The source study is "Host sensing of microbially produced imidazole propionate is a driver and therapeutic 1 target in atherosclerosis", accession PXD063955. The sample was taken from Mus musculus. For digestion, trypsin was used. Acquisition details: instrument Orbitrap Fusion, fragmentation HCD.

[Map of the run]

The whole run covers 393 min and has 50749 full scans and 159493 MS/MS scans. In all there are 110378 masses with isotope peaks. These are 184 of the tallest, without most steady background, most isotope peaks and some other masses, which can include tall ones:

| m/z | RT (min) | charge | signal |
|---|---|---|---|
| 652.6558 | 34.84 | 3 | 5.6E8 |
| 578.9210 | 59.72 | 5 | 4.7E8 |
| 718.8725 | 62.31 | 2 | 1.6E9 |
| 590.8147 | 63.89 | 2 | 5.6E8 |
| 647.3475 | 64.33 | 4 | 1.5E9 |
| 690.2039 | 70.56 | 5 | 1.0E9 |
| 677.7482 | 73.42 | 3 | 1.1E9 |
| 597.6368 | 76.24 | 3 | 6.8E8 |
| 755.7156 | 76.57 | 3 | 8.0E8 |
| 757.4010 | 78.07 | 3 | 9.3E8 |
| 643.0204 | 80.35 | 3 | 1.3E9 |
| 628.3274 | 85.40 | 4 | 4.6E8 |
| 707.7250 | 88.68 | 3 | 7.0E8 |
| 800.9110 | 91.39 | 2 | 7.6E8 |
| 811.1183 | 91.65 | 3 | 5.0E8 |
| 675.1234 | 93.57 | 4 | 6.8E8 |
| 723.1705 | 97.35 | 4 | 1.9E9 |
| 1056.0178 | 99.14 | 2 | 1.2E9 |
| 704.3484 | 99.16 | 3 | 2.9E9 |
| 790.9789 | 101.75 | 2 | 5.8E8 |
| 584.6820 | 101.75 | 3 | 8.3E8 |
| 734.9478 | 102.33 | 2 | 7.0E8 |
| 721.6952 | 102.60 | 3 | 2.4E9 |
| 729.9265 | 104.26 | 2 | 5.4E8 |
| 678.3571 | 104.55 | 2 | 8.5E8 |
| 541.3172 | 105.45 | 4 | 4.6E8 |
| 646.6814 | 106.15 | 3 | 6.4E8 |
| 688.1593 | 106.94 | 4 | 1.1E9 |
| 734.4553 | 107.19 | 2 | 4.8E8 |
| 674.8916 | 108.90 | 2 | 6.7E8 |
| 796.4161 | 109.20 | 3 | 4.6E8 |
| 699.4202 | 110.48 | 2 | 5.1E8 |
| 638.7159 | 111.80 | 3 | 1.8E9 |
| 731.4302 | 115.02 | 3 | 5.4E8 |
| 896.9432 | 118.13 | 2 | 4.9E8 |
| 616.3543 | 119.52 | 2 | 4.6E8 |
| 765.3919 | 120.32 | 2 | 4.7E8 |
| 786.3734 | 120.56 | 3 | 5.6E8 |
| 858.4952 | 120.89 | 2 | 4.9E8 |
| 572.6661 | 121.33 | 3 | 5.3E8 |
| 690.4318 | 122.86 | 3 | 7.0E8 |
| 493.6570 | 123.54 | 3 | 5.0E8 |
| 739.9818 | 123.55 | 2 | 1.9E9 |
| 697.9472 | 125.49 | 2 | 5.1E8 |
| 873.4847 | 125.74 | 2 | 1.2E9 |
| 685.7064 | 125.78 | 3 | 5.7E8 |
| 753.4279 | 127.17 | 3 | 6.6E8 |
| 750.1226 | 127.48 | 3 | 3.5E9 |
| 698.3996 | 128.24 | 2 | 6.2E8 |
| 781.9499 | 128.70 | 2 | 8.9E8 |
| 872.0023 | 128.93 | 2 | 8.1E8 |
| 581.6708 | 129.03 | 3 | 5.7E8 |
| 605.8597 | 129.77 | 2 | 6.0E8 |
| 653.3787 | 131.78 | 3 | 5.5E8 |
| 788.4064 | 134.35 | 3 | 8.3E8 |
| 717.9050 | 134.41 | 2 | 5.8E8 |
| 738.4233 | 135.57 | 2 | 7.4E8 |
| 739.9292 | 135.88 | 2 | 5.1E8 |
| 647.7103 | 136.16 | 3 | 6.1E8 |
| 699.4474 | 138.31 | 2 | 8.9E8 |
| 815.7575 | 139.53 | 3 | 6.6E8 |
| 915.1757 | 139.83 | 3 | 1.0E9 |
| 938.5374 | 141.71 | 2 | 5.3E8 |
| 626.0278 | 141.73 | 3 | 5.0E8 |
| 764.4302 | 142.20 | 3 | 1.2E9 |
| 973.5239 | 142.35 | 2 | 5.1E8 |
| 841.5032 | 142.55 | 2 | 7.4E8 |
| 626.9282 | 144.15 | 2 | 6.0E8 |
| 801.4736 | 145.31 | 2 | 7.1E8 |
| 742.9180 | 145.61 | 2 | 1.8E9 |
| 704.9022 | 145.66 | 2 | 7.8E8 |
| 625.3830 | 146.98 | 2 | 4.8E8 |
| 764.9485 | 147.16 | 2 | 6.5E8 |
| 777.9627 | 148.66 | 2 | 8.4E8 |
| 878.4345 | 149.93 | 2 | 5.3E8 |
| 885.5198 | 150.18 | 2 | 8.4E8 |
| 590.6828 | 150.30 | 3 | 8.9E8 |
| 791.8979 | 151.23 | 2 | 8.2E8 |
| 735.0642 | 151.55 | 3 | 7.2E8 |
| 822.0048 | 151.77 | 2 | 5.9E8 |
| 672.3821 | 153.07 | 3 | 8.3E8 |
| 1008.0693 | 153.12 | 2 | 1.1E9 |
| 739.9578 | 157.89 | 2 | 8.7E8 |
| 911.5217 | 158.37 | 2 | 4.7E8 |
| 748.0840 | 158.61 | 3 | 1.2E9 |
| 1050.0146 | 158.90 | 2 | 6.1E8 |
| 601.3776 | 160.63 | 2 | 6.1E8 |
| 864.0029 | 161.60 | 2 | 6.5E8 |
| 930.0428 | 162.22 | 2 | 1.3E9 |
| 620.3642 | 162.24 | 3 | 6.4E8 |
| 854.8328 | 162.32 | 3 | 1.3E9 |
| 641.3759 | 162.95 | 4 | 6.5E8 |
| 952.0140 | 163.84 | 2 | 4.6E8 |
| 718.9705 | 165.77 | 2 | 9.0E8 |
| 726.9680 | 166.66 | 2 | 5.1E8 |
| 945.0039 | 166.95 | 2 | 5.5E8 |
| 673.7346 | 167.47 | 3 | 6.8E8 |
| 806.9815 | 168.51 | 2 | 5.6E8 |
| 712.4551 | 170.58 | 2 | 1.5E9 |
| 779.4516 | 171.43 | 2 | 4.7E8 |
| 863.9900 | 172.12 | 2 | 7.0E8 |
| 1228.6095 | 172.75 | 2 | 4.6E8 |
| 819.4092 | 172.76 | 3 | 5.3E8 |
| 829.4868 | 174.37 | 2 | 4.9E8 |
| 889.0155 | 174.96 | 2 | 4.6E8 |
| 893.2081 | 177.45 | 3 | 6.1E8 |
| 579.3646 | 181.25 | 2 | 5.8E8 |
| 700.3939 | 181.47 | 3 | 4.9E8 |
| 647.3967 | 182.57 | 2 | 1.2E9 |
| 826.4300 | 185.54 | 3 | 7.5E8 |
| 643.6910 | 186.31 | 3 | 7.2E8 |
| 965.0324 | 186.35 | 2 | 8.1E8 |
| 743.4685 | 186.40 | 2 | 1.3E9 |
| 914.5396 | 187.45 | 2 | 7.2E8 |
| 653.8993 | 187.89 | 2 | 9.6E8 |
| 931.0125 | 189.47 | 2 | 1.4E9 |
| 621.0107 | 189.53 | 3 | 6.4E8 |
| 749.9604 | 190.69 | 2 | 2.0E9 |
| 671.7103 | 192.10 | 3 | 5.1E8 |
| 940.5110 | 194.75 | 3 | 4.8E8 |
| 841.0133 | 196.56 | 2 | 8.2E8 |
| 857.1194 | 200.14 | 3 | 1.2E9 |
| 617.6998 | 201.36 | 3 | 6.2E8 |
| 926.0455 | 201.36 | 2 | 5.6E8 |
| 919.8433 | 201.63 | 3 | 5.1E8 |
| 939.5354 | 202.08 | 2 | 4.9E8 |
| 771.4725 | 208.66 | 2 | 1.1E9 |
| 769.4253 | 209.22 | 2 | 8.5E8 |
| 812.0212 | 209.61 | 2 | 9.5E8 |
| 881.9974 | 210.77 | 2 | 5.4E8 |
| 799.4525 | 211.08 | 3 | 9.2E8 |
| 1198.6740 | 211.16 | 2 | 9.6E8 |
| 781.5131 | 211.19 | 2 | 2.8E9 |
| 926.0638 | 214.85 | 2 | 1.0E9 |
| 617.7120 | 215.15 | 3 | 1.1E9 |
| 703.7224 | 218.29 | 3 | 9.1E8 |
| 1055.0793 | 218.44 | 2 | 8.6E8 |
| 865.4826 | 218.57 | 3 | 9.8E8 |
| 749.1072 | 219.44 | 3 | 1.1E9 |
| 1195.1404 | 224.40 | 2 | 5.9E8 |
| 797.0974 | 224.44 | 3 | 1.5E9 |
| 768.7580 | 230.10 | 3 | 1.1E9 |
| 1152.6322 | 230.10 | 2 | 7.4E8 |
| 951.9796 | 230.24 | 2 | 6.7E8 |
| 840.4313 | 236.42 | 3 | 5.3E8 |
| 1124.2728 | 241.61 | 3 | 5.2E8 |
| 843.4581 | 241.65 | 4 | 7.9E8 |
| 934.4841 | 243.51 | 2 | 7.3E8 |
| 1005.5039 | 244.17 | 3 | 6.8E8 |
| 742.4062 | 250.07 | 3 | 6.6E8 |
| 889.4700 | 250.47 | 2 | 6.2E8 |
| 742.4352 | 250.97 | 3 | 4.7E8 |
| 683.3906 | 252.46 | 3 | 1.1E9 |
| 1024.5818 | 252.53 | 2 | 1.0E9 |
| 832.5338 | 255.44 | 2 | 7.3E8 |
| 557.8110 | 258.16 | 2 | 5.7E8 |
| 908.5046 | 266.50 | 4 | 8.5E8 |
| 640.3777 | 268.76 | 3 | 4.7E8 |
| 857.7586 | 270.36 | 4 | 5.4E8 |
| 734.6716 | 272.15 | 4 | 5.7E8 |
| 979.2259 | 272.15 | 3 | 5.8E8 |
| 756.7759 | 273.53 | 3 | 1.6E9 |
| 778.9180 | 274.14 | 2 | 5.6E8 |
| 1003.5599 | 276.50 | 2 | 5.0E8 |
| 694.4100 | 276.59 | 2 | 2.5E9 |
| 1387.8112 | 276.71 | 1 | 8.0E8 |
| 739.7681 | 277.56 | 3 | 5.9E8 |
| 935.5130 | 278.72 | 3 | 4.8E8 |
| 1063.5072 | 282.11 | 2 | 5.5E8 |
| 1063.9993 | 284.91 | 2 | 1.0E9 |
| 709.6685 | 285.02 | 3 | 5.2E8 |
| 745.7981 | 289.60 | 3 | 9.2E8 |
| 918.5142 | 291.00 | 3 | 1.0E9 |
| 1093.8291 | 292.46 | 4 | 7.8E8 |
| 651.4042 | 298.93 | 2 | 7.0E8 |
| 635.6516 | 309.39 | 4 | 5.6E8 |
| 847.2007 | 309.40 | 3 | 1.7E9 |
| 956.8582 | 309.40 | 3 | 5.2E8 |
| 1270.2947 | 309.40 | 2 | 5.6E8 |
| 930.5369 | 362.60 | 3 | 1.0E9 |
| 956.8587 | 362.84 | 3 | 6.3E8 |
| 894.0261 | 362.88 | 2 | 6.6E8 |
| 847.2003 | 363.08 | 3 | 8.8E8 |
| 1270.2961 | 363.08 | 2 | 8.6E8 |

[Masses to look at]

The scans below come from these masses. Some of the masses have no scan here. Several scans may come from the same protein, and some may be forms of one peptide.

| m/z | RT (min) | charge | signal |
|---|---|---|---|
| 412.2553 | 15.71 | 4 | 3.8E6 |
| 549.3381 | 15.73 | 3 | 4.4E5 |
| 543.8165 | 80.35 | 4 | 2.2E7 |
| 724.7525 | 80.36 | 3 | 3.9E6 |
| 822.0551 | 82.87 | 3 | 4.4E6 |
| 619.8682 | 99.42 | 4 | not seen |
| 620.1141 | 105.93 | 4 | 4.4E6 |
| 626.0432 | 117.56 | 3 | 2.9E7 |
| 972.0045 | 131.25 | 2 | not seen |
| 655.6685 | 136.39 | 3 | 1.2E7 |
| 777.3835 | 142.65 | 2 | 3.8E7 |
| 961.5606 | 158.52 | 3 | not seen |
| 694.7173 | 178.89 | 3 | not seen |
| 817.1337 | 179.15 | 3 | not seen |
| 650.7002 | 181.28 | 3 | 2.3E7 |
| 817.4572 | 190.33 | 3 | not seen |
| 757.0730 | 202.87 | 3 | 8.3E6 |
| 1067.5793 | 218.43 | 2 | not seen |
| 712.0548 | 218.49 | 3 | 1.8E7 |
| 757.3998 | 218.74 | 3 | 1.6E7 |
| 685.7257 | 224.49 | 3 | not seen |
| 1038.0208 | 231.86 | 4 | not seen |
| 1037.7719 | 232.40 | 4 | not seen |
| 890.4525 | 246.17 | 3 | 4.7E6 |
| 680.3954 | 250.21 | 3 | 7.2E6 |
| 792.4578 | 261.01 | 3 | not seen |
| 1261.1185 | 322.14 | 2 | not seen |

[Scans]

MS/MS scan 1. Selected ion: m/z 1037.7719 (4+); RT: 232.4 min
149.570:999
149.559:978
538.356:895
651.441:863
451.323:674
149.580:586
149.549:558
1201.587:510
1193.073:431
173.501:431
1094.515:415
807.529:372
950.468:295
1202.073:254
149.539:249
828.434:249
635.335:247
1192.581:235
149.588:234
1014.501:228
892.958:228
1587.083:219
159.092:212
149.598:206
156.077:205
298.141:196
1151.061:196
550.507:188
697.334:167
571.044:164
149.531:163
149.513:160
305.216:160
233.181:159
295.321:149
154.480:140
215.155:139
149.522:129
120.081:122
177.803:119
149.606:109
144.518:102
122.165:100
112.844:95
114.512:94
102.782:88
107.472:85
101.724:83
Identified fragments: y(1)+ +K[+304.2071] = 451.323, y(2)+ +S = 538.356, y(3)+ +I = 651.441, y(5)+ +GV = 807.529, b(4)+ = 635.335, b(8)+ = 1094.515, b(10)++ +EK[+304.2071] = 828.434, b(11)++ +E = 892.958, b(12)++ +D = 950.468, b(13)++ +Q = 1014.501, b(15)++ +C[+57.0215]L = 1151.061, b(16)++ +T = 1201.587, b(16)-H2O++ = 1192.581, b(16)-NH3++ = 1193.073, internal PEA = 298.141, internal PEAWNV = 697.334, Imm-W = 159.092, tag ion = 305.216
Sequence: [+304.2071]-SAGDGTDWEK[+304.2071]EDQC[+57.0215]LTPEAWNVDQGVISK[+304.2071]
Confidence: strong, 90%

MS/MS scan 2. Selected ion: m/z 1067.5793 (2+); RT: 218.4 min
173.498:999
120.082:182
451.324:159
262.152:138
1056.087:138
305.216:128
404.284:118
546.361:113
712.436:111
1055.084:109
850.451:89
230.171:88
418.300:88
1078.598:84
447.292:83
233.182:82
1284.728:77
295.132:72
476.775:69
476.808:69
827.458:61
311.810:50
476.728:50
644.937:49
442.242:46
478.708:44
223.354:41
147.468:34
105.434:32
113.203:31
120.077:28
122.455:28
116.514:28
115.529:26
Identified fragments: y(1)+ +K[+304.2071] = 451.324, y(3)+ +NF = 712.436, y(4)+ +D = 827.458, y(9)+ = 1284.728, b(5)+ = 850.451, Imm-F = 120.082, tag ion = 305.216
Sequence: [+304.2071]-SELTDSASVLDNFK[+304.2071]
Confidence: strong, 90%

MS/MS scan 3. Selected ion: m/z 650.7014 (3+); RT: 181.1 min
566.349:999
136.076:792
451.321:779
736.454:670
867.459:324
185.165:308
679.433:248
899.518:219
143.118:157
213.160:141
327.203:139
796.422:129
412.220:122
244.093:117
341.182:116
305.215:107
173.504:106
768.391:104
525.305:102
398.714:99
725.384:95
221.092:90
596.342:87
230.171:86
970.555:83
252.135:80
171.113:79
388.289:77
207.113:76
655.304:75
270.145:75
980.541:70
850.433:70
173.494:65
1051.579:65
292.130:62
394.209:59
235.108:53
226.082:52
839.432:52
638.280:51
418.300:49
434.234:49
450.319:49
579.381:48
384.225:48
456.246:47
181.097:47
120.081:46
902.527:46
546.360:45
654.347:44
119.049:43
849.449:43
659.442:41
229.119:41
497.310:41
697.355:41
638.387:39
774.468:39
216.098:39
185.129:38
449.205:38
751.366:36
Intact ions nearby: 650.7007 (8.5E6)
Identified fragments: -
Sequence: no reliable match

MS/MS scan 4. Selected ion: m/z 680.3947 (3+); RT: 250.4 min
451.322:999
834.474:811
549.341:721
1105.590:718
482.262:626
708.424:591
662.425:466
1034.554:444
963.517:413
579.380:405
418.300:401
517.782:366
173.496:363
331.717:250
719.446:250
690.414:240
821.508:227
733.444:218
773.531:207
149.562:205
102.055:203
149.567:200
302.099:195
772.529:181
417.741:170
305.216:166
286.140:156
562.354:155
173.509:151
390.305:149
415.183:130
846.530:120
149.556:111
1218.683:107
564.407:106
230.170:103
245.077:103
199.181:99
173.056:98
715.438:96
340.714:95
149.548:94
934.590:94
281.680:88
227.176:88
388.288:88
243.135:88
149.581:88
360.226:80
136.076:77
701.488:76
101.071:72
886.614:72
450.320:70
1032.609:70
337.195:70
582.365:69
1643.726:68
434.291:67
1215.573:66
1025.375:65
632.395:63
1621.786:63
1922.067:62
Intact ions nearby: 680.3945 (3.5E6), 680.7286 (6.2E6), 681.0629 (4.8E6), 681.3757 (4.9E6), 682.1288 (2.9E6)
Identified fragments: y(1)+ +K[+304.2071] = 451.322, y(2)+ +Q = 579.380, y(3)+ +E = 708.424, y(4)+ +L = 821.508, y(5)+ +L = 934.590, b(1)+ +[+304.2071]-I = 418.300, b(2)+ +M = 549.341, b(3)+ +L = 662.425, b(4)+ +G = 719.446, b(5)+ +D = 834.474, b(6)+ +E = 963.517, b(7)+ +A = 1034.554, b(8)+ +A = 1105.590, b(9)+ +L = 1218.683, y(1)-NH3+ = 434.291, y(2)-NH3+ = 562.354, y(2)-NH3++ = 281.680, y(3)-H2O+ = 690.414, a(1)+ = 390.305, internal GD = 173.056, internal LL-CO = 199.181, internal LL = 227.176, internal LE = 243.135, internal DE = 245.077, internal LGD = 286.140, internal GDE = 302.099, internal LGDE = 415.183, Imm-Q = 101.071, Imm-E = 102.055, tag ion = 305.216
Sequence: [+304.2071]-IMLGDEAALLEQK[+304.2071]
Confidence: very strong, 99%

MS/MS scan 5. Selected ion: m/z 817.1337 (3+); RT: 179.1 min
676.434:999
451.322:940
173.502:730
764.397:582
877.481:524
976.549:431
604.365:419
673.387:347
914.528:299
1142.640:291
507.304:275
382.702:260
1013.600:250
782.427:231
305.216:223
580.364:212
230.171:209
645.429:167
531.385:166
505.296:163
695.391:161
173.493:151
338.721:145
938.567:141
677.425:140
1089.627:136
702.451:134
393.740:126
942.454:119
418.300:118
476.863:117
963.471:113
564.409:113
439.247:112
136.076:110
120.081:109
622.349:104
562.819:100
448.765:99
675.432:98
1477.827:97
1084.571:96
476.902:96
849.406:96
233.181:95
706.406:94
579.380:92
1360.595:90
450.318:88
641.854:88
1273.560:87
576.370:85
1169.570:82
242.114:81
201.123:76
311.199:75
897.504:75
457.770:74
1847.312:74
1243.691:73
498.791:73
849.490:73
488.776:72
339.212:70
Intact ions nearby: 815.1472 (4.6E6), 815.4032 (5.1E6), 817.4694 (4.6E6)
Identified fragments: y(1)+ +K[+304.2071] = 451.322, y(2)+ +Q = 579.380, y(3)+ +P = 676.434, y(3)++ = 338.721, b(1)+ +[+304.2071]-L = 418.300, b(2)+ +L = 531.385, b(3)+ +N = 645.429, b(4)+ +G = 702.451, b(6)+ +PD = 914.528, b(7)+ +V = 1013.600, b(8)+ +E = 1142.640, b(9)+ +T = 1243.691, b(6)-NH3+ = 897.504, tag ion = 305.216
Sequence: [+304.2071]-LLNGPDVETGTSTAIPQK[+304.2071]
Confidence: very strong, 99%
Probable second peptide in the scan: [+304.2071]-EAVC[+57.0215]IVLSDDTC[+57.0215]SDEK[+304.2071] (3+), giving b(2)+ = 505.296, y(2)+ = 580.364, b(3)+ = 604.365, y(3)+ = 695.391, b(4)+ = 764.397, y(4)+ = 782.427, b(5)+ = 877.481, y(5)+ = 942.454, b(6)+ = 976.549, b(7)+ = 1089.627, y(8)+ = 1273.560, y(9)+ = 1360.595

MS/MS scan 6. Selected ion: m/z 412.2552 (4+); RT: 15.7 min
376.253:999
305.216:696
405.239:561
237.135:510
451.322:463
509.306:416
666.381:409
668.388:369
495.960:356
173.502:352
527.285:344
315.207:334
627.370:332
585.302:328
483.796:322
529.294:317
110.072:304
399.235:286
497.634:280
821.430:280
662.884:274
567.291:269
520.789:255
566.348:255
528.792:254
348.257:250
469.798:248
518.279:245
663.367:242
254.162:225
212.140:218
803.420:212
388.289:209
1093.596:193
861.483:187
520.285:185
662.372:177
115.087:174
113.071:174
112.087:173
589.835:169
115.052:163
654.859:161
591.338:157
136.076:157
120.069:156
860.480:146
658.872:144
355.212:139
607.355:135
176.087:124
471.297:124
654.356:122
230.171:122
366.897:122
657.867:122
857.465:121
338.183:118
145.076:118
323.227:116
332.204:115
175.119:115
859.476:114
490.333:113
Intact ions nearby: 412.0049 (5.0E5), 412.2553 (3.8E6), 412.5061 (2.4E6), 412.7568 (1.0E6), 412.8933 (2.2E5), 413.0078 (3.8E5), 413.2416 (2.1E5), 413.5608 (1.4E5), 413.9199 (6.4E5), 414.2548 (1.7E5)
Identified fragments: y(1)+ +K[+304.2071] = 451.322, y(2)+ +D = 566.348, y(3)++ +P = 332.204, y(6)++ +PTR = 509.306, b(1)+ +[+304.2071]-A = 376.253, b(3)++ +PR = 315.207, b(8)+++ = 399.235, y(8)-NH3++ = 627.370, b(6)-NH3++ = 483.796, b(8)-NH3++ = 589.835, a(1)+ = 348.257, internal RPT = 355.212, internal PTRPD = 567.291, Imm-R-NH3 = 112.087, tag ion = 305.216
Sequence: [+304.2071]-APRPTRPDK[+304.2071]
Confidence: very strong, 99%

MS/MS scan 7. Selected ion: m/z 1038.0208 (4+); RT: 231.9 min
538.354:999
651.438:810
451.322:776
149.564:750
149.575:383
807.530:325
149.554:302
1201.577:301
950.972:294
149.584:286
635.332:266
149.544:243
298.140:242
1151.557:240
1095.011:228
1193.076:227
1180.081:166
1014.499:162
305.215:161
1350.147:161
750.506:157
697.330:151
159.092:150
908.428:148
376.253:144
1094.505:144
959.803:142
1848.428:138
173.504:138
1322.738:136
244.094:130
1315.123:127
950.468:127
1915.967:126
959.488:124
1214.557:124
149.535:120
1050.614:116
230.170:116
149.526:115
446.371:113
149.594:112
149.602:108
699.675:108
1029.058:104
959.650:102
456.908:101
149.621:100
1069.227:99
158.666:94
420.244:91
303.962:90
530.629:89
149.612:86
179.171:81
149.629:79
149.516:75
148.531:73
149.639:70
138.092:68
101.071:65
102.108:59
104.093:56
Identified fragments: y(1)+ +K[+304.2071] = 451.322, y(2)+ +S = 538.354, y(3)+ +I = 651.438, y(4)+ +V = 750.506, y(5)+ +G = 807.530, y(7)+ +DQ = 1050.614, b(4)+ = 635.332, b(7)+ +GTD = 908.428, b(8)+ +W = 1094.505, b(12)++ = 950.468, b(13)++ +Q = 1014.499, b(16)++ +C[+57.0215]LT = 1201.577, b(19)++ +PEA = 1350.147, b(16)-NH3++ = 1193.076, internal DQ = 244.094, internal PEA = 298.140, internal PEAWNV = 697.330, Imm-Q = 101.071, Imm-W = 159.092, tag ion = 305.215, b(12)++ isotope = 950.972
Sequence: [+304.2071]-SAGDGTDWEK[+304.2071]EDQC[+57.0215]LTPEAWNVDQGVISK[+304.2071] via the M+1 peak
Confidence: weak, 55%
Runners-up: [+304.2071]-SAGDGTDWEK[+304.2071]EDQC[+57.0215]LTPEAWN[+0.9840]VDQGVISK[+304.2071] (very weak, 30%)
The extra dalton could be deamidation or an isotope peak.

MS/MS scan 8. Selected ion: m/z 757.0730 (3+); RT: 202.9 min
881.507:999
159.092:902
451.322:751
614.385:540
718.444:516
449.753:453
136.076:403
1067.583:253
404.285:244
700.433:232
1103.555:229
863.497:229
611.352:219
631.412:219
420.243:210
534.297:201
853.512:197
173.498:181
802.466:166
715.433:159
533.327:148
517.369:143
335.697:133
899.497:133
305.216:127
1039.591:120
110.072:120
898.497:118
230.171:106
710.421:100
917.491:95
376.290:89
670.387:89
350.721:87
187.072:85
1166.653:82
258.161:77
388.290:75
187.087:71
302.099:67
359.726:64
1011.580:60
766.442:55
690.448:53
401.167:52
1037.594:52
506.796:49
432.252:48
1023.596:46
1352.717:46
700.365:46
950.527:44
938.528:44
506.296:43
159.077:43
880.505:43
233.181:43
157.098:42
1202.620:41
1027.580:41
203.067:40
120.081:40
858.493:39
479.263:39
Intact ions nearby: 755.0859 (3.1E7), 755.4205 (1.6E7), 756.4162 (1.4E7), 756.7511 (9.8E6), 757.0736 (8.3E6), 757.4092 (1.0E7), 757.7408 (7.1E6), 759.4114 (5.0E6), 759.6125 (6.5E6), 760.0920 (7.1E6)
Identified fragments: y(1)+ +K[+304.2071] = 451.322, y(2)+ +Y = 614.385, y(3)+ +T = 715.433, y(4)+ +S = 802.466, y(5)+ +D = 917.491, y(7)+ +GE = 1103.555, y(8)+ +V = 1202.620, b(1)+ +[+304.2071]-V = 404.285, b(2)+ +L = 517.369, b(3)+ +N = 631.412, b(4)+ +S = 718.444, b(5)+ +Y = 881.507, b(6)+ +W = 1067.583, b(7)+ +V = 1166.653, b(9)+ +GE = 1352.717, b(4)-H2O+ = 700.433, b(5)-H2O+ = 863.497, a(1)+ = 376.290, a(4)+ = 690.448, a(5)+ = 853.512, a(6)+ = 1039.591, internal VG = 157.098, internal GE-CO = 159.077, internal GE = 187.072, internal DS = 203.067, internal GED = 302.099, internal VGED = 401.167, Imm-Y = 136.076, Imm-W = 159.092, tag ion = 305.216
Sequence: [+304.2071]-VLNSYWVGEDSTYK[+304.2071]
Confidence: very strong, 99%
Probable second peptide in the scan: [+304.2071]-DIHLDLPSTNFVC[+57.0215]K[+304.2071] (3+), giving b(2)+ = 533.327, y(2)+ = 611.352, b(3)+ = 670.387, y(3)+ = 710.421, b(5)+ = 898.497, b(6)+ = 1011.580

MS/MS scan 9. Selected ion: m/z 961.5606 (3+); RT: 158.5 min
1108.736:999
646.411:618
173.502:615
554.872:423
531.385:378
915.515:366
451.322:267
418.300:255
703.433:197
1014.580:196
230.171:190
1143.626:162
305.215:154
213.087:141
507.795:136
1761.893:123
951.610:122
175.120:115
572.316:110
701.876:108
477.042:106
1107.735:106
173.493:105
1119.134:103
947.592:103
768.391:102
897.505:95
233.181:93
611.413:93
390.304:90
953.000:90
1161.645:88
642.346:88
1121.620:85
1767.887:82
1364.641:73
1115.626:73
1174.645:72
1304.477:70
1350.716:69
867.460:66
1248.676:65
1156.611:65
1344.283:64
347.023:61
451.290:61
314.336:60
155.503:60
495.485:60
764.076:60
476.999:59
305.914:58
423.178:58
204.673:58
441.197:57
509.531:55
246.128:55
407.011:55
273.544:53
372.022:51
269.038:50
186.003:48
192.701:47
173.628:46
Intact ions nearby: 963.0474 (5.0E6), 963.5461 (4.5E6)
Against scan 5, the neutral mass is about 433.28 Da heavier. The peaks in common include that scan's b(1)+, b(2)+ and y(1)+.
Identified fragments: y(1)+ +K[+304.2071] = 451.322, y(4)+ +PQK[+304.2071] = 1108.736, y(4)++ = 554.872, y(5)++ +I = 611.413, y(16)++ = 1119.134, b(1)+ +[+304.2071]-L = 418.300, b(2)+ +L = 531.385, b(3)+ +N[+0.9840] = 646.411, b(4)+ +G = 703.433, b(6)+ +PD = 915.515, b(7)+ +V = 1014.580, b(8)+ +E = 1143.626, b(6)-H2O+ = 897.505, a(1)+ = 390.304, a(8)+ = 1115.626, internal PD = 213.087, internal PDVE = 441.197, tag ion = 305.215
Sequence: [+304.2071]-LLN[+0.9840]GPDVETGTSTAIPQK[+304.2071]K[+304.2071]
Confidence: very strong, 99%

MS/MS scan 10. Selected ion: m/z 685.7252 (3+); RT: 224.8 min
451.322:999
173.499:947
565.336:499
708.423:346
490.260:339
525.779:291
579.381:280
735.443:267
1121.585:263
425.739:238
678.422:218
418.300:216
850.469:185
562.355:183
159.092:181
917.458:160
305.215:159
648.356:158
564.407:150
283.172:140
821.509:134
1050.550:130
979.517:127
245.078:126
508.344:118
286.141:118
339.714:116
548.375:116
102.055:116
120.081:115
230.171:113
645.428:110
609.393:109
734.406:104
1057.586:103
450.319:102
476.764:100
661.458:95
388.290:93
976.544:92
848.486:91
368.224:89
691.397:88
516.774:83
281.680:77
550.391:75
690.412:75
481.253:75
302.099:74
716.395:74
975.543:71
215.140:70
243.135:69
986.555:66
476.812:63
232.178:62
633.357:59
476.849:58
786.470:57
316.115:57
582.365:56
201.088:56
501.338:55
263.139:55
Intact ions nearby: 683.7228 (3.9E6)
Against scan 4, the neutral mass is about 15.99 Da heavier. Recurring here: scan 4's b(1)+, y(1)+, y(2)+, y(3)+ and y(4)+. Shifted by that mass: scan 4's b(2)+ to 565.336, b(3)+ to 678.422, b(4)+ to 735.443, b(5)+ to 850.469, b(6)+ to 979.517.
Identified fragments: y(1)+ +K[+304.2071] = 451.322, y(2)+ +Q = 579.381, y(3)+ +E = 708.423, y(4)+ +L = 821.509, b(1)+ +[+304.2071]-I = 418.300, b(2)+ +M[+15.9949] = 565.336, b(3)+ +L = 678.422, b(4)+ +G = 735.443, b(5)+ +D = 850.469, b(6)+ +E = 979.517, b(7)+ +A = 1050.550, b(8)+ +A = 1121.585, y(2)-NH3+ = 562.355, y(2)-NH3++ = 281.680, y(3)-H2O+ = 690.412, y(3)-NH3+ = 691.397, b(2)-CH4SO+ = 501.338, b(5)-CH4SO+ = 786.470, b(7)-CH4SO+ = 986.555, b(8)-CH4SO+ = 1057.586, internal EA = 201.088, internal LE-CO = 215.140, internal LE = 243.135, internal DE = 245.078, internal LGD = 286.141, internal GDE = 302.099, internal DEA = 316.115, Imm-E = 102.055, tag ion = 305.215
Sequence: [+304.2071]-IM[+15.9949]LGDEAALLEQK[+304.2071]
Confidence: very strong, 99%

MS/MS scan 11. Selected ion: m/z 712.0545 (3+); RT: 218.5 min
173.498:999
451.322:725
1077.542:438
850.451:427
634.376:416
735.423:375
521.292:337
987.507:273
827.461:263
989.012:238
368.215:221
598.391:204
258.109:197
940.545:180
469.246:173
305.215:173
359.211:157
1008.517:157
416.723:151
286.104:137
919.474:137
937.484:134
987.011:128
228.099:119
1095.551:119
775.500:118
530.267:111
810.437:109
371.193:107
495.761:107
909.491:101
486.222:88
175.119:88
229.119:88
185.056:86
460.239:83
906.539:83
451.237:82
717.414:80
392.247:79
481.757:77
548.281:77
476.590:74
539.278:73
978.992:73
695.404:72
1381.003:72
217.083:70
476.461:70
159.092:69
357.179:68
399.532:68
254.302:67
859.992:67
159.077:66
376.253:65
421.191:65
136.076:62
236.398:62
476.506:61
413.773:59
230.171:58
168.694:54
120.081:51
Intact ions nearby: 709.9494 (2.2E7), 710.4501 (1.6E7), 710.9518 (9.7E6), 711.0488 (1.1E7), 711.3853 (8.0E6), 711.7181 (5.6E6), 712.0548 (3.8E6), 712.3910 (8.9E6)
Same neutral mass as scan 2, at another charge and at about the same time. The peaks in common include that scan's b(5)+, y(1)+ and y(4)+.
Identified fragments: y(1)+ +K[+304.2071] = 451.322, y(2)+ +F = 598.391, y(4)+ +DN = 827.461, y(5)+ +L = 940.545, b(1)+ +[+304.2071]-S = 392.247, b(2)+ +E = 521.292, b(3)+ +L = 634.376, b(4)+ +T = 735.423, b(5)+ +D = 850.451, b(6)+ +S = 937.484, b(7)+ +A = 1008.517, b(8)+ +S = 1095.551, y(3)-NH3+ = 695.404, y(4)-NH3+ = 810.437, b(4)-H2O+ = 717.414, b(6)-H2O+ = 919.474, b(8)-H2O+ = 1077.542, a(6)+ = 909.491, internal SA = 159.077, internal TD = 217.083, internal LD = 229.119, Imm-F = 120.081, tag ion = 305.215
Sequence: [+304.2071]-SELTDSASVLDNFK[+304.2071]
Confidence: very strong, 99%

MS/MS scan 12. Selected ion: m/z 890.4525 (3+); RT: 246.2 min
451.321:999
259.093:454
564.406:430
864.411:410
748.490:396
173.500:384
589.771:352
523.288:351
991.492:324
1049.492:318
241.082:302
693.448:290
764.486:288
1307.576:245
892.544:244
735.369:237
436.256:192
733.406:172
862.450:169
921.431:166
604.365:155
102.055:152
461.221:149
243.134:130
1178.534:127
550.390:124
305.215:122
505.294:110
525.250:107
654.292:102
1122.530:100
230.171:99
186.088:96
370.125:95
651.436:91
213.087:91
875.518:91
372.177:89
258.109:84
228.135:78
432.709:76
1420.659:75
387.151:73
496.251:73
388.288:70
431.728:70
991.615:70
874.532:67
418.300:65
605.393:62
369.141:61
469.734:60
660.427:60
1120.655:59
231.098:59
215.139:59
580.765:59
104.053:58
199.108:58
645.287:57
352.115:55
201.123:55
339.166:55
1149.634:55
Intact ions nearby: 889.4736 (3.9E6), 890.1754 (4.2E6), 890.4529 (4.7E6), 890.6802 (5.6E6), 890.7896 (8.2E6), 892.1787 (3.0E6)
Identified fragments: y(1)+ +K[+304.2071] = 451.321, y(2)+ +L = 564.406, y(3)+ +E = 693.448, y(4)+ +A = 764.486, y(5)+ +Q = 892.544, y(6)+ +V = 991.615, y(7)+ +E = 1120.655, b(1)+ +[+304.2071]-M = 436.256, b(2)+ +S = 523.288, b(4)+ +PD = 735.369, b(5)+ +E = 864.411, b(6)+ +G = 921.431, b(7)+ +Q = 1049.492, b(8)+ +E = 1178.534, b(9)+ +E = 1307.576, b(10)+ +L = 1420.659, y(5)-H2O+ = 874.532, y(5)-NH3+ = 875.518, internal GQ = 186.088, internal PD = 213.087, internal EL-CO = 215.139, internal VQ = 228.135, internal EE-CO = 231.098, internal EE-H2O = 241.082, internal EL = 243.134, internal QE = 258.109, internal EE = 259.093, internal QEE-H2O = 369.141, internal EEL = 372.177, internal QEE = 387.151, Imm-E = 102.055, Imm-M = 104.053, tag ion = 305.215
Sequence: [+304.2071]-MSPDEGQEELEEVQAELK[+304.2071]
Confidence: very strong, 99%
Probable second peptide in the scan: [+304.2071]-AEVEEEMEEEEAEEEQVVEEEPTVK[+304.2071] (4+), giving b(2)+ = 505.294, y(2)+ = 550.390, b(3)+ = 604.365, y(3)+ = 651.436, b(4)+ = 733.406, y(4)+ = 748.490, b(5)+ = 862.450, b(6)+ = 991.492, b(7)+ = 1122.530

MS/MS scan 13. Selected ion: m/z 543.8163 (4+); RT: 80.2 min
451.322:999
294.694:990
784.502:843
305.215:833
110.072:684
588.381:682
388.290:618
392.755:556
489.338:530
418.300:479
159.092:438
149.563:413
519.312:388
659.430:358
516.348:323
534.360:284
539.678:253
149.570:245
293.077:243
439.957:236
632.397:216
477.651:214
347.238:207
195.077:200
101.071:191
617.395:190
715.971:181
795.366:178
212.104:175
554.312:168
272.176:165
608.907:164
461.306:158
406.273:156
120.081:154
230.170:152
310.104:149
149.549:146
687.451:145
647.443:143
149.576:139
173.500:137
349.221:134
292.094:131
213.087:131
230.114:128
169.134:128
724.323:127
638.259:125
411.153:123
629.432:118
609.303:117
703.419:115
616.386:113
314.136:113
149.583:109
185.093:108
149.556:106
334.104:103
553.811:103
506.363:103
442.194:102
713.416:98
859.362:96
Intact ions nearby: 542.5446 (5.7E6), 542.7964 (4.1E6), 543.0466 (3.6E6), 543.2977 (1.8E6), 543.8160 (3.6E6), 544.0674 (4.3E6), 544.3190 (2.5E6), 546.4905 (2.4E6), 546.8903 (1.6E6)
Identified fragments: y(1)+ +K[+304.2071] = 451.322, y(2)+ +H = 588.381, y(2)++ = 294.694, y(3)+ +V = 687.451, y(4)+ +P = 784.502, y(4)++ = 392.755, y(5)++ +K[+304.2071] = 608.907, y(5)+++ = 406.273, y(6)++ +T = 659.430, y(6)+++ = 439.957, y(7)++ +I = 715.971, y(7)+++ = 477.651, y(8)+++ +W = 539.678, b(2)+ +NP = 212.104, b(2)-NH3+ = 195.077, b(3)-NH3+ = 310.104, b(4)-NH3+ = 411.153, internal PD-CO = 185.093, internal PD = 213.087, internal TQ = 230.114, internal PDT = 314.136, internal PDTQ = 442.194, internal TK[+304.2071]-CO = 506.363, internal TK[+304.2071]-H2O = 516.348, internal TK[+304.2071] = 534.360, internal K[+304.2071]PV = 629.432, internal ITK[+304.2071] = 647.443, Imm-Q = 101.071, Imm-H = 110.072, Imm-W = 159.092, tag ion = 305.215
Sequence: NPDTQWITK[+304.2071]PVHK[+304.2071]
Confidence: very strong, 99%

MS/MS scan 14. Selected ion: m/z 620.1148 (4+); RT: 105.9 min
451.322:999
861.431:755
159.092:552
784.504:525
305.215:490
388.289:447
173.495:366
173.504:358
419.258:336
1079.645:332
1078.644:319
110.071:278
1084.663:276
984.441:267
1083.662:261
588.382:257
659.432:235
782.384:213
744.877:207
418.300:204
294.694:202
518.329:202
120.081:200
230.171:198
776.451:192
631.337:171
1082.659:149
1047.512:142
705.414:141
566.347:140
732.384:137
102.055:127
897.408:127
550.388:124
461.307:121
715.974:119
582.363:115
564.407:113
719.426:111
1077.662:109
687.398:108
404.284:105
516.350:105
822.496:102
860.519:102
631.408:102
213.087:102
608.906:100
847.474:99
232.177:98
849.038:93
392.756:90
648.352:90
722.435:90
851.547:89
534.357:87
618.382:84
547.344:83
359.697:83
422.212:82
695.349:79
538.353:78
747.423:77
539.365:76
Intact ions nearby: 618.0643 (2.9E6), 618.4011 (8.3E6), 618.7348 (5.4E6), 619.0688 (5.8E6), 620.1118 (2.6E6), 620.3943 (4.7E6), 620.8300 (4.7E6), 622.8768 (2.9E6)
Against scan 13, the neutral mass is about 305.19 Da heavier. Shared peaks include scan 13's y(1)+, y(2)+, y(2)++, y(4)+, y(4)++, y(5)++, y(6)++ and y(7)++.
Identified fragments: y(1)+ +K[+304.2071] = 451.322, y(2)+ +H = 588.382, y(2)++ = 294.694, y(4)+ +PV = 784.504, y(4)++ = 392.756, y(5)++ +K[+304.2071] = 608.906, y(6)++ +T = 659.432, y(7)++ +I = 715.974, b(1)+ +[+304.2071]-N = 419.258, b(3)+ +PD = 631.337, b(4)+ +T = 732.384, b(5)+ +Q[+0.9840] = 861.431, b(6)+ +W = 1047.512, b(9)++ +ITK[+304.2071] = 847.474, internal TK[+304.2071]P = 631.408, Imm-H = 110.071, Imm-W = 159.092, tag ion = 305.215
Sequence: [+304.2071]-NPDTQ[+0.9840]WITK[+304.2071]PVHK[+304.2071]
Confidence: very strong, 99%

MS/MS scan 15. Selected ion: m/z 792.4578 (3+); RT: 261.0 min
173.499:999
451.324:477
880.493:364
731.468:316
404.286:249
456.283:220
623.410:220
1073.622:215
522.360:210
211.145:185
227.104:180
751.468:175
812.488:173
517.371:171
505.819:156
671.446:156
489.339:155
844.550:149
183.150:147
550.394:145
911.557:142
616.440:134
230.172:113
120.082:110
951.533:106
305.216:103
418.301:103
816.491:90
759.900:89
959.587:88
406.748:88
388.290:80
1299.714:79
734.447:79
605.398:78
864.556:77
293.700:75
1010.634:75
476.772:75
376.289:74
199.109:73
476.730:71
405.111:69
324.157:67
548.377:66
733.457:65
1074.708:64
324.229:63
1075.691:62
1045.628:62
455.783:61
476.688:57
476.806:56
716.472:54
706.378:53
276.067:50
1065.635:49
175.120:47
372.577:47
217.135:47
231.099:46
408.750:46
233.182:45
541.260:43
Identified fragments: y(1)+ +R = 175.120, y(8)+ = 880.493, y(9)+ +A = 951.533, b(1)+ +[+304.2071]-L = 418.301, b(2)+ +A = 489.339, b(5)+ +PPE = 812.488, b(6)+ +V = 911.557, b(7)+ +V = 1010.634, tag ion = 305.216
Sequence: [+304.2071]-LAPPEVVIATEAPPPSLVDR
Confidence: strong, 90%

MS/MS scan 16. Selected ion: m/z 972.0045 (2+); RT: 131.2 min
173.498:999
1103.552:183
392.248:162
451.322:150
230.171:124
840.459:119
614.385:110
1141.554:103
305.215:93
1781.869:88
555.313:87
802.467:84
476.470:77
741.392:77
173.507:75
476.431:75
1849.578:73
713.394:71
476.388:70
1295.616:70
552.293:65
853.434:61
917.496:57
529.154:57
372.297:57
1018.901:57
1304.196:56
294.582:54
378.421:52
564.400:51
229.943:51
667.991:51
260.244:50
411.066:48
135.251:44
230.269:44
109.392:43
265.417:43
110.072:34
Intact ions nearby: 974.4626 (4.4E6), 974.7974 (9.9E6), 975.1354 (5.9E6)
Compared with scan 8, the neutral mass is about 326.20 Da lighter. Shared peaks include scan 8's y(1)+, y(2)+, y(4)+, y(5)+ and y(7)+. Moved by the same mass: scan 8's b(4)+ to 392.248 (b(1)+ here), b(5)+ to 555.313 (b(2)+ here), b(6)+ to 741.392 (b(3)+ here), b(7)+ to 840.459 (b(4)+ here).
Identified fragments: y(1)+ +K[+304.2071] = 451.322, y(2)+ +Y = 614.385, y(4)+ +ST = 802.467, y(5)+ +D = 917.496, y(7)+ +GE = 1103.552, b(1)+ +[+304.2071]-S = 392.248, b(2)+ +Y = 555.313, b(3)+ +W = 741.392, b(4)+ +V = 840.459, b(7)+ +GED = 1141.554, a(3)+ = 713.394, tag ion = 305.215
Sequence: [+304.2071]-SYWVGEDSTYK[+304.2071]
Confidence: very strong, 99%

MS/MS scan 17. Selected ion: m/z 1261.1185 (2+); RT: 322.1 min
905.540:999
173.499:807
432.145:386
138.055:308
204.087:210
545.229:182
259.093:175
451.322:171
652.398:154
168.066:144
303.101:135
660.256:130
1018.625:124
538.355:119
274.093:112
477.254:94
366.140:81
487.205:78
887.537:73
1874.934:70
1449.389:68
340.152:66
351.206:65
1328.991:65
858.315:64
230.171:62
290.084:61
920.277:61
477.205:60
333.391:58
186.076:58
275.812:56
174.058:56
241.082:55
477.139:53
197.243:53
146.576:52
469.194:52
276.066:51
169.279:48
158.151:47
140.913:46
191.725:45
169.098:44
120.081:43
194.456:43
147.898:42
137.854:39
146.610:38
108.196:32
Identified fragments: y(1)+ +K[+304.2071] = 451.322, y(2)+ +S = 538.355, y(3)+ +N = 652.398, y(6)+ +PGV = 905.540, y(7)+ +I = 1018.625, b(1)+ +[+42.0106]-M = 174.058, b(2)+ +E = 303.101, b(3)+ +E = 432.145, b(4)+ +L = 545.229, b(5)+ +D = 660.256, y(6)-H2O+ = 887.537, internal PA = 169.098, internal EE-H2O = 241.082, internal EE = 259.093, internal DC[+57.0215] = 276.066, internal EELD = 487.205
Sequence: [+42.0106]-MEELDC[+57.0215]EPAVTWIPGVNSK[+304.2071]
Confidence: very strong, 99%

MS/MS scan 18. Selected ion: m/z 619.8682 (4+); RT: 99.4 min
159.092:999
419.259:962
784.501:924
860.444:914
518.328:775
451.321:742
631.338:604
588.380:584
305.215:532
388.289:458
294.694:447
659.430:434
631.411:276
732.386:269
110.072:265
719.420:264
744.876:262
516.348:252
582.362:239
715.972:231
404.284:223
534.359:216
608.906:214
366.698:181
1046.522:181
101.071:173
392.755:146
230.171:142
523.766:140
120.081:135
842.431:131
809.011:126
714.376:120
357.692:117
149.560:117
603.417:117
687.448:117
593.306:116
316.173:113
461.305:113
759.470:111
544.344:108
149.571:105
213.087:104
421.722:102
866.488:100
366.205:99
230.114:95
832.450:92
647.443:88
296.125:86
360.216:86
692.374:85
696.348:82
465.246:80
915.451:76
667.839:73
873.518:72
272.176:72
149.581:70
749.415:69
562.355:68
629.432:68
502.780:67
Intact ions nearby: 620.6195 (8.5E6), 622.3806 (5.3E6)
Against scan 13, the neutral mass is about 304.21 Da heavier. Shared peaks include that scan's y(2)+, y(2)++, y(3)+, y(4)+, y(4)++, y(5)++, y(6)++ and y(7)++.
Identified fragments: y(1)+ +K[+304.2071] = 451.321, y(2)+ +H = 588.380, y(2)++ = 294.694, y(3)+ +V = 687.448, y(4)+ +P = 784.501, y(4)++ = 392.755, y(5)++ +K[+304.2071] = 608.906, y(6)++ +T = 659.430, y(7)++ +I = 715.972, y(8)++ +W = 809.011, y(9)+++ +Q = 582.362, b(1)+ +[+304.2071]-N = 419.259, b(3)+ +PD = 631.338, b(4)+ +T = 732.386, b(5)+ +Q = 860.444, b(6)+ +W = 1046.522, b(4)-H2O+ = 714.376, b(5)-H2O+ = 842.431, a(5)+ = 832.450, internal PD = 213.087, internal TQ = 230.114, internal TK[+304.2071]-H2O = 516.348, internal TK[+304.2071] = 534.359, internal K[+304.2071]PV = 629.432, internal TK[+304.2071]P = 631.411, internal ITK[+304.2071] = 647.443, Imm-Q = 101.071, Imm-H = 110.072, Imm-W = 159.092, tag ion = 305.215
Sequence: [+304.2071]-NPDTQWITK[+304.2071]PVHK[+304.2071]
Confidence: very strong, 99%

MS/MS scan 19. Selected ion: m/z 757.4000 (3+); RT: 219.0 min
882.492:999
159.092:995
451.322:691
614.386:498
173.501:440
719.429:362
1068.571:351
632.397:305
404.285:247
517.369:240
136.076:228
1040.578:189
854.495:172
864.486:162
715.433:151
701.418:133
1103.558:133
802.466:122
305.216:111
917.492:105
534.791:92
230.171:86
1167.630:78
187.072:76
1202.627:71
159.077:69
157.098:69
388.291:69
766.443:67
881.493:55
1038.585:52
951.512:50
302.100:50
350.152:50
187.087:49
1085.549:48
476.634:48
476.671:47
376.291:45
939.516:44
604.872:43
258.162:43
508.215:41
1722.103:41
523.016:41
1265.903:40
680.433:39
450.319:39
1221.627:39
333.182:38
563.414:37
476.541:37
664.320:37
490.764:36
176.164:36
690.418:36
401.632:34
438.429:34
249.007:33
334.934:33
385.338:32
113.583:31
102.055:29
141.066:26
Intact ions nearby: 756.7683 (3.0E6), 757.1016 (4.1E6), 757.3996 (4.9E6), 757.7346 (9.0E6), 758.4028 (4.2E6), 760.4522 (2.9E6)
Against scan 8, the neutral mass is about 0.98 Da heavier. Recurring here: scan 8's b(2)+, y(1)+, y(2)+, y(3)+, y(4)+, y(5)+, y(7)+ and y(8)+. Shifted by that mass: scan 8's b(3)+ to 632.397, b(4)+ to 719.429, b(5)+ to 882.492, b(6)+ to 1068.571.
Identified fragments: y(1)+ +K[+304.2071] = 451.322, y(2)+ +Y = 614.386, y(3)+ +T = 715.433, y(4)+ +S = 802.466, y(5)+ +D = 917.492, y(7)+ +GE = 1103.558, y(8)+ +V = 1202.627, b(1)+ +[+304.2071]-V = 404.285, b(2)+ +L = 517.369, b(3)+ +N[+0.9840] = 632.397, b(4)+ +S = 719.429, b(5)+ +Y = 882.492, b(6)+ +W = 1068.571, y(7)-H2O+ = 1085.549, b(4)-H2O+ = 701.418, b(5)-H2O+ = 864.486, a(1)+ = 376.291, a(5)+ = 854.495, a(6)+ = 1040.578, internal VG = 157.098, internal GE-CO = 159.077, internal GE = 187.072, internal GED = 302.100, internal YW = 350.152, Imm-E = 102.055, Imm-Y = 136.076, Imm-W = 159.092, tag ion = 305.216
Sequence: [+304.2071]-VLN[+0.9840]SYWVGEDSTYK[+304.2071]
Confidence: very strong, 99%

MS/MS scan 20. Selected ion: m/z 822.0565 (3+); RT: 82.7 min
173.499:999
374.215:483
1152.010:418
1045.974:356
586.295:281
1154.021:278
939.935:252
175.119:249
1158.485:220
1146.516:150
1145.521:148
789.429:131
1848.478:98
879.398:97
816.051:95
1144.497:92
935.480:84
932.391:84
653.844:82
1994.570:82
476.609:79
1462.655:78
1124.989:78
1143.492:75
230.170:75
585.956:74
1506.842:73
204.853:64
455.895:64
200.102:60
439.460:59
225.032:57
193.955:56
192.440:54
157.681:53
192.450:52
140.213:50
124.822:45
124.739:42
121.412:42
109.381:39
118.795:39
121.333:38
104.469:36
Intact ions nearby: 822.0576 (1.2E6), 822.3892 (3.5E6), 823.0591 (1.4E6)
Identified fragments: y(1)+ +R = 175.119, y(3)+ +AQ = 374.215, y(5)+ +PD = 586.295, y(8)+ +C[+57.0215]GE = 932.391, y(10)+ +PE = 1158.485, y(16)++ = 879.398, b(5)+ = 935.480, b(9)++ = 653.844, b(14)++ = 939.935, b(16)++ +PD = 1045.974, b(18)++ +AQ = 1145.521, parent-H2O+++ = 816.051, internal AQ = 200.102
Sequence: [+304.2071]-C[+57.0215]LEDLASGRPEC[+57.0215]GEPDAQR
Confidence: strong, 90%

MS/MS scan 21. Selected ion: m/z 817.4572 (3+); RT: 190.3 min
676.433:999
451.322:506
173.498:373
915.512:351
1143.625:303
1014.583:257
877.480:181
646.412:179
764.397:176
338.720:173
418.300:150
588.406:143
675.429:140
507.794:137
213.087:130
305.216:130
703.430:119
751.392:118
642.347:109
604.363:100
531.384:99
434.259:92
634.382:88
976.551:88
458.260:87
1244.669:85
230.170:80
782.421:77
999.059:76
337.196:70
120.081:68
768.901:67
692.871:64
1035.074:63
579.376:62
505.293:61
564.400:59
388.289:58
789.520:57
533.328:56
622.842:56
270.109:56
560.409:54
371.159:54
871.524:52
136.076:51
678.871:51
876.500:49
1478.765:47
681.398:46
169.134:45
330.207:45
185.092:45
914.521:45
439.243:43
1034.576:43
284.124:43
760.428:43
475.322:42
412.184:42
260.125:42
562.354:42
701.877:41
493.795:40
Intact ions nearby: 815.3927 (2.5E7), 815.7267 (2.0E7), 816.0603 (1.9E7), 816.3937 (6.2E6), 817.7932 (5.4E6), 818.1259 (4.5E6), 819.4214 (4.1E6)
Compared with scan 5, the neutral mass is about 0.97 Da heavier. Shared peaks include that scan's b(1)+, b(2)+, y(1)+, y(2)+, y(3)+ and y(3)++. Moved by the same mass: that scan's b(3)+ to 646.412, b(4)+ to 703.430, b(6)+ to 915.512, b(7)+ to 1014.583, b(8)+ to 1143.625.
Identified fragments: y(1)+ +K[+304.2071] = 451.322, y(2)+ +Q = 579.376, y(3)+ +P = 676.433, y(3)++ = 338.720, y(4)+ +I = 789.520, b(1)+ +[+304.2071]-L = 418.300, b(2)+ +L = 531.384, b(3)+ +N[+0.9840] = 646.412, b(4)+ +G = 703.430, b(6)+ +PD = 915.512, b(7)+ +V = 1014.583, b(8)+ +E = 1143.625, b(9)+ +T = 1244.669, y(2)-NH3+ = 562.354, y(3)-NH3++ = 330.207, internal PD-CO = 185.092, internal PD = 213.087, internal TGT = 260.125, internal N[+0.9840]GP = 270.109, tag ion = 305.216
Sequence: [+304.2071]-LLN[+0.9840]GPDVETGTSTAIPQK[+304.2071]
Confidence: very strong, 99%

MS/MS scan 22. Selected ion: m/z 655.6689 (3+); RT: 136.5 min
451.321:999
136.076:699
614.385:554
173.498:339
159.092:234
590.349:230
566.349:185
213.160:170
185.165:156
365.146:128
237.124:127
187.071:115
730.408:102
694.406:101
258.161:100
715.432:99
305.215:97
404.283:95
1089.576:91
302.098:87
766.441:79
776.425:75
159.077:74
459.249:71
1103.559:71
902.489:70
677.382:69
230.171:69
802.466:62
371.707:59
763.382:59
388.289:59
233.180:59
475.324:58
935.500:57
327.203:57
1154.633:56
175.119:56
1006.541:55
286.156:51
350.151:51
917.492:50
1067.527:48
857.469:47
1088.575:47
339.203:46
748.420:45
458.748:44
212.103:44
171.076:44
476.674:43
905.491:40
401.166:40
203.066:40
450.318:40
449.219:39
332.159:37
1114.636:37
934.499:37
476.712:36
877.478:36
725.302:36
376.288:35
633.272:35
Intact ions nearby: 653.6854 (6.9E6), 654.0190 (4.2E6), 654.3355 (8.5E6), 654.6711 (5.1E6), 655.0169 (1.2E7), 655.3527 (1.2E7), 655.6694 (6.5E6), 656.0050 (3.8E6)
Against scan 8, this peptide measures about 304.21 Da lighter. Recurring here: that scan's y(1)+, y(2)+, y(3)+, y(4)+, y(5)+ and y(7)+. Shifted by that mass: that scan's b(2)+ to 213.160, b(3)+ to 327.203, b(6)+ to 763.382.
Identified fragments: y(1)+ +K[+304.2071] = 451.321, y(2)+ +Y = 614.385, y(3)+ +T = 715.432, y(4)+ +S = 802.466, y(5)+ +D = 917.492, y(5)++ = 459.249, y(7)+ +GE = 1103.559, b(2)+ +VL = 213.160, b(3)+ +N = 327.203, b(6)+ +SYW = 763.382, a(2)+ = 185.165, internal GE-CO = 159.077, internal GE = 187.071, internal DS = 203.066, internal WV-CO = 258.161, internal WV = 286.156, internal GED = 302.098, internal YW = 350.151, internal NSY = 365.146, internal VGED = 401.166, internal YWV = 449.219, Imm-Y = 136.076, Imm-W = 159.092, tag ion = 305.215
Sequence: VLNSYWVGEDSTYK[+304.2071]
Confidence: very strong, 99%

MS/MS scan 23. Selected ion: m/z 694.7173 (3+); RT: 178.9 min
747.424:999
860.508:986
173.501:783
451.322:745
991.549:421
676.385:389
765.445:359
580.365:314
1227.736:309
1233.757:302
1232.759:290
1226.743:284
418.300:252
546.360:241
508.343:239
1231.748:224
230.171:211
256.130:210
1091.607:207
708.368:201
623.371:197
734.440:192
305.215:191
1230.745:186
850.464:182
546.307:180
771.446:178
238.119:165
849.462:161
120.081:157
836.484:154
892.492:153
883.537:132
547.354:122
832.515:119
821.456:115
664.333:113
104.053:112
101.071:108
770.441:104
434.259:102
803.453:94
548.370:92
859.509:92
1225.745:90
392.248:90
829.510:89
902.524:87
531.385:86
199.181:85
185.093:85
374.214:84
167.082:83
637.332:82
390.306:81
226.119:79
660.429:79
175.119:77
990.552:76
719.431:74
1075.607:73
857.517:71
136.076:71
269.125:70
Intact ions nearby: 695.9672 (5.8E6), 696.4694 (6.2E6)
Identified fragments: y(1)+ +K[+304.2071] = 451.322, y(2)+ +E = 580.365, y(4)+ +GQ = 765.445, y(5)+ +A = 836.484, y(8)+ +PSA = 1091.607, y(8)++ = 546.307, b(1)+ +[+304.2071]-E = 434.259, b(3)+ +LE = 676.385, b(4)+ +A = 747.424, b(5)+ +L = 860.508, b(6)+ +M = 991.549, a(4)+ = 719.431, a(5)+ = 832.515, internal PSA-H2O = 238.119, internal PSA = 256.130, Imm-Q = 101.071, Imm-M = 104.053, tag ion = 305.215
Sequence: [+304.2071]-ELEALMPSAAGQEK[+304.2071]
Confidence: very strong, 99%

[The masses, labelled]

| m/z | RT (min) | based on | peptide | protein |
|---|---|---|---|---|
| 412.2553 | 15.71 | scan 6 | [+304.2071]-APRPTRPDK[+304.2071] | Rpl15 |
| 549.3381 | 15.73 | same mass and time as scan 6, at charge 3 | [+304.2071]-APRPTRPDK[+304.2071] | Rpl15 |
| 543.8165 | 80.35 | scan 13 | NPDTQWITK[+304.2071]PVHK[+304.2071] | Rpl15 |
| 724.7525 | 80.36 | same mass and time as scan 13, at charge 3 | NPDTQWITK[+304.2071]PVHK[+304.2071] | Rpl15 |
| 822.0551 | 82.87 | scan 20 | [+304.2071]-C[+57.0215]LEDLASGRPEC[+57.0215]GEPDAQR | Nup85 |
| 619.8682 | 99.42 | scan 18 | [+304.2071]-NPDTQWITK[+304.2071]PVHK[+304.2071] | Rpl15 |
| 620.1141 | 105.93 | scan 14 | [+304.2071]-NPDTQ[+0.9840]WITK[+304.2071]PVHK[+304.2071] | Rpl15 |
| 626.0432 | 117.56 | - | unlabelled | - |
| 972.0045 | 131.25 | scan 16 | [+304.2071]-SYWVGEDSTYK[+304.2071] | Rpl15 |
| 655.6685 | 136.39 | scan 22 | VLNSYWVGEDSTYK[+304.2071] | Rpl15 |
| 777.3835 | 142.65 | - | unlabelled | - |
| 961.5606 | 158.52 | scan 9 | [+304.2071]-LLN[+0.9840]GPDVETGTSTAIPQK[+304.2071]K[+304.2071] | Tmem165 |
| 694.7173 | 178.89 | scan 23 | [+304.2071]-ELEALMPSAAGQEK[+304.2071] | Dhx8 |
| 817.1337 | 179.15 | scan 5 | [+304.2071]-LLNGPDVETGTSTAIPQK[+304.2071] | Tmem165 |
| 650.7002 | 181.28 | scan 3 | unlabelled | - |
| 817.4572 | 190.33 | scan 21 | [+304.2071]-LLN[+0.9840]GPDVETGTSTAIPQK[+304.2071] | Tmem165 |
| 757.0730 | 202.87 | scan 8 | [+304.2071]-VLNSYWVGEDSTYK[+304.2071] | Rpl15 |
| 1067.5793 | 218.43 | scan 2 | [+304.2071]-SELTDSASVLDNFK[+304.2071] | Strn |
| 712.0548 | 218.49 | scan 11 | [+304.2071]-SELTDSASVLDNFK[+304.2071] | Strn |
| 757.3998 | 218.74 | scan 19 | [+304.2071]-VLN[+0.9840]SYWVGEDSTYK[+304.2071] | Rpl15 |
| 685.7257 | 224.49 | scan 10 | [+304.2071]-IM[+15.9949]LGDEAALLEQK[+304.2071] | Nup85 |
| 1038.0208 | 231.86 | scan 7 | [+304.2071]-SAGDGTDWEK[+304.2071]EDQC[+57.0215]LTPEAWNVDQGVISK[+304.2071] via the M+1 peak (uncertain) | Strn |
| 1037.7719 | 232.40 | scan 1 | [+304.2071]-SAGDGTDWEK[+304.2071]EDQC[+57.0215]LTPEAWNVDQGVISK[+304.2071] | Strn |
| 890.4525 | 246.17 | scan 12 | [+304.2071]-MSPDEGQEELEEVQAELK[+304.2071] | Tmem165 |
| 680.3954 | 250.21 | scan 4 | [+304.2071]-IMLGDEAALLEQK[+304.2071] | Nup85 |
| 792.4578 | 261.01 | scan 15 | [+304.2071]-LAPPEVVIATEAPPPSLVDR | Abitram |
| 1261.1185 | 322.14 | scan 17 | [+42.0106]-MEELDC[+57.0215]EPAVTWIPGVNSK[+304.2071] | Nup85 |

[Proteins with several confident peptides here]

- Scans 1, 2, 7 and 11: 2 peptides of Striatin (Strn, O55106). These scans cover residues 222-235 and 303-331 of its 780 residues.
- Scans 4, 10, 17 and 20: 3 peptides of Nuclear pore complex protein Nup85 (Nup85, Q8R480). These scans cover residues 1-19, 286-298 and 603-621 of its 656 residues.
- Scans 5, 9, 12 and 21: 3 peptides of Putative divalent cation/proton antiporter TMEM165 (Tmem165, P52875). These scans cover residues 181-198 and 209-227 of its 323 residues.
- Scans 6, 8, 13, 14, 16, 18, 19 and 22: 4 peptides of Large ribosomal subunit protein eL15 (Rpl15, Q9CZM2). These scans cover residues 39-47, 115-128 and 145-157 of its 204 residues.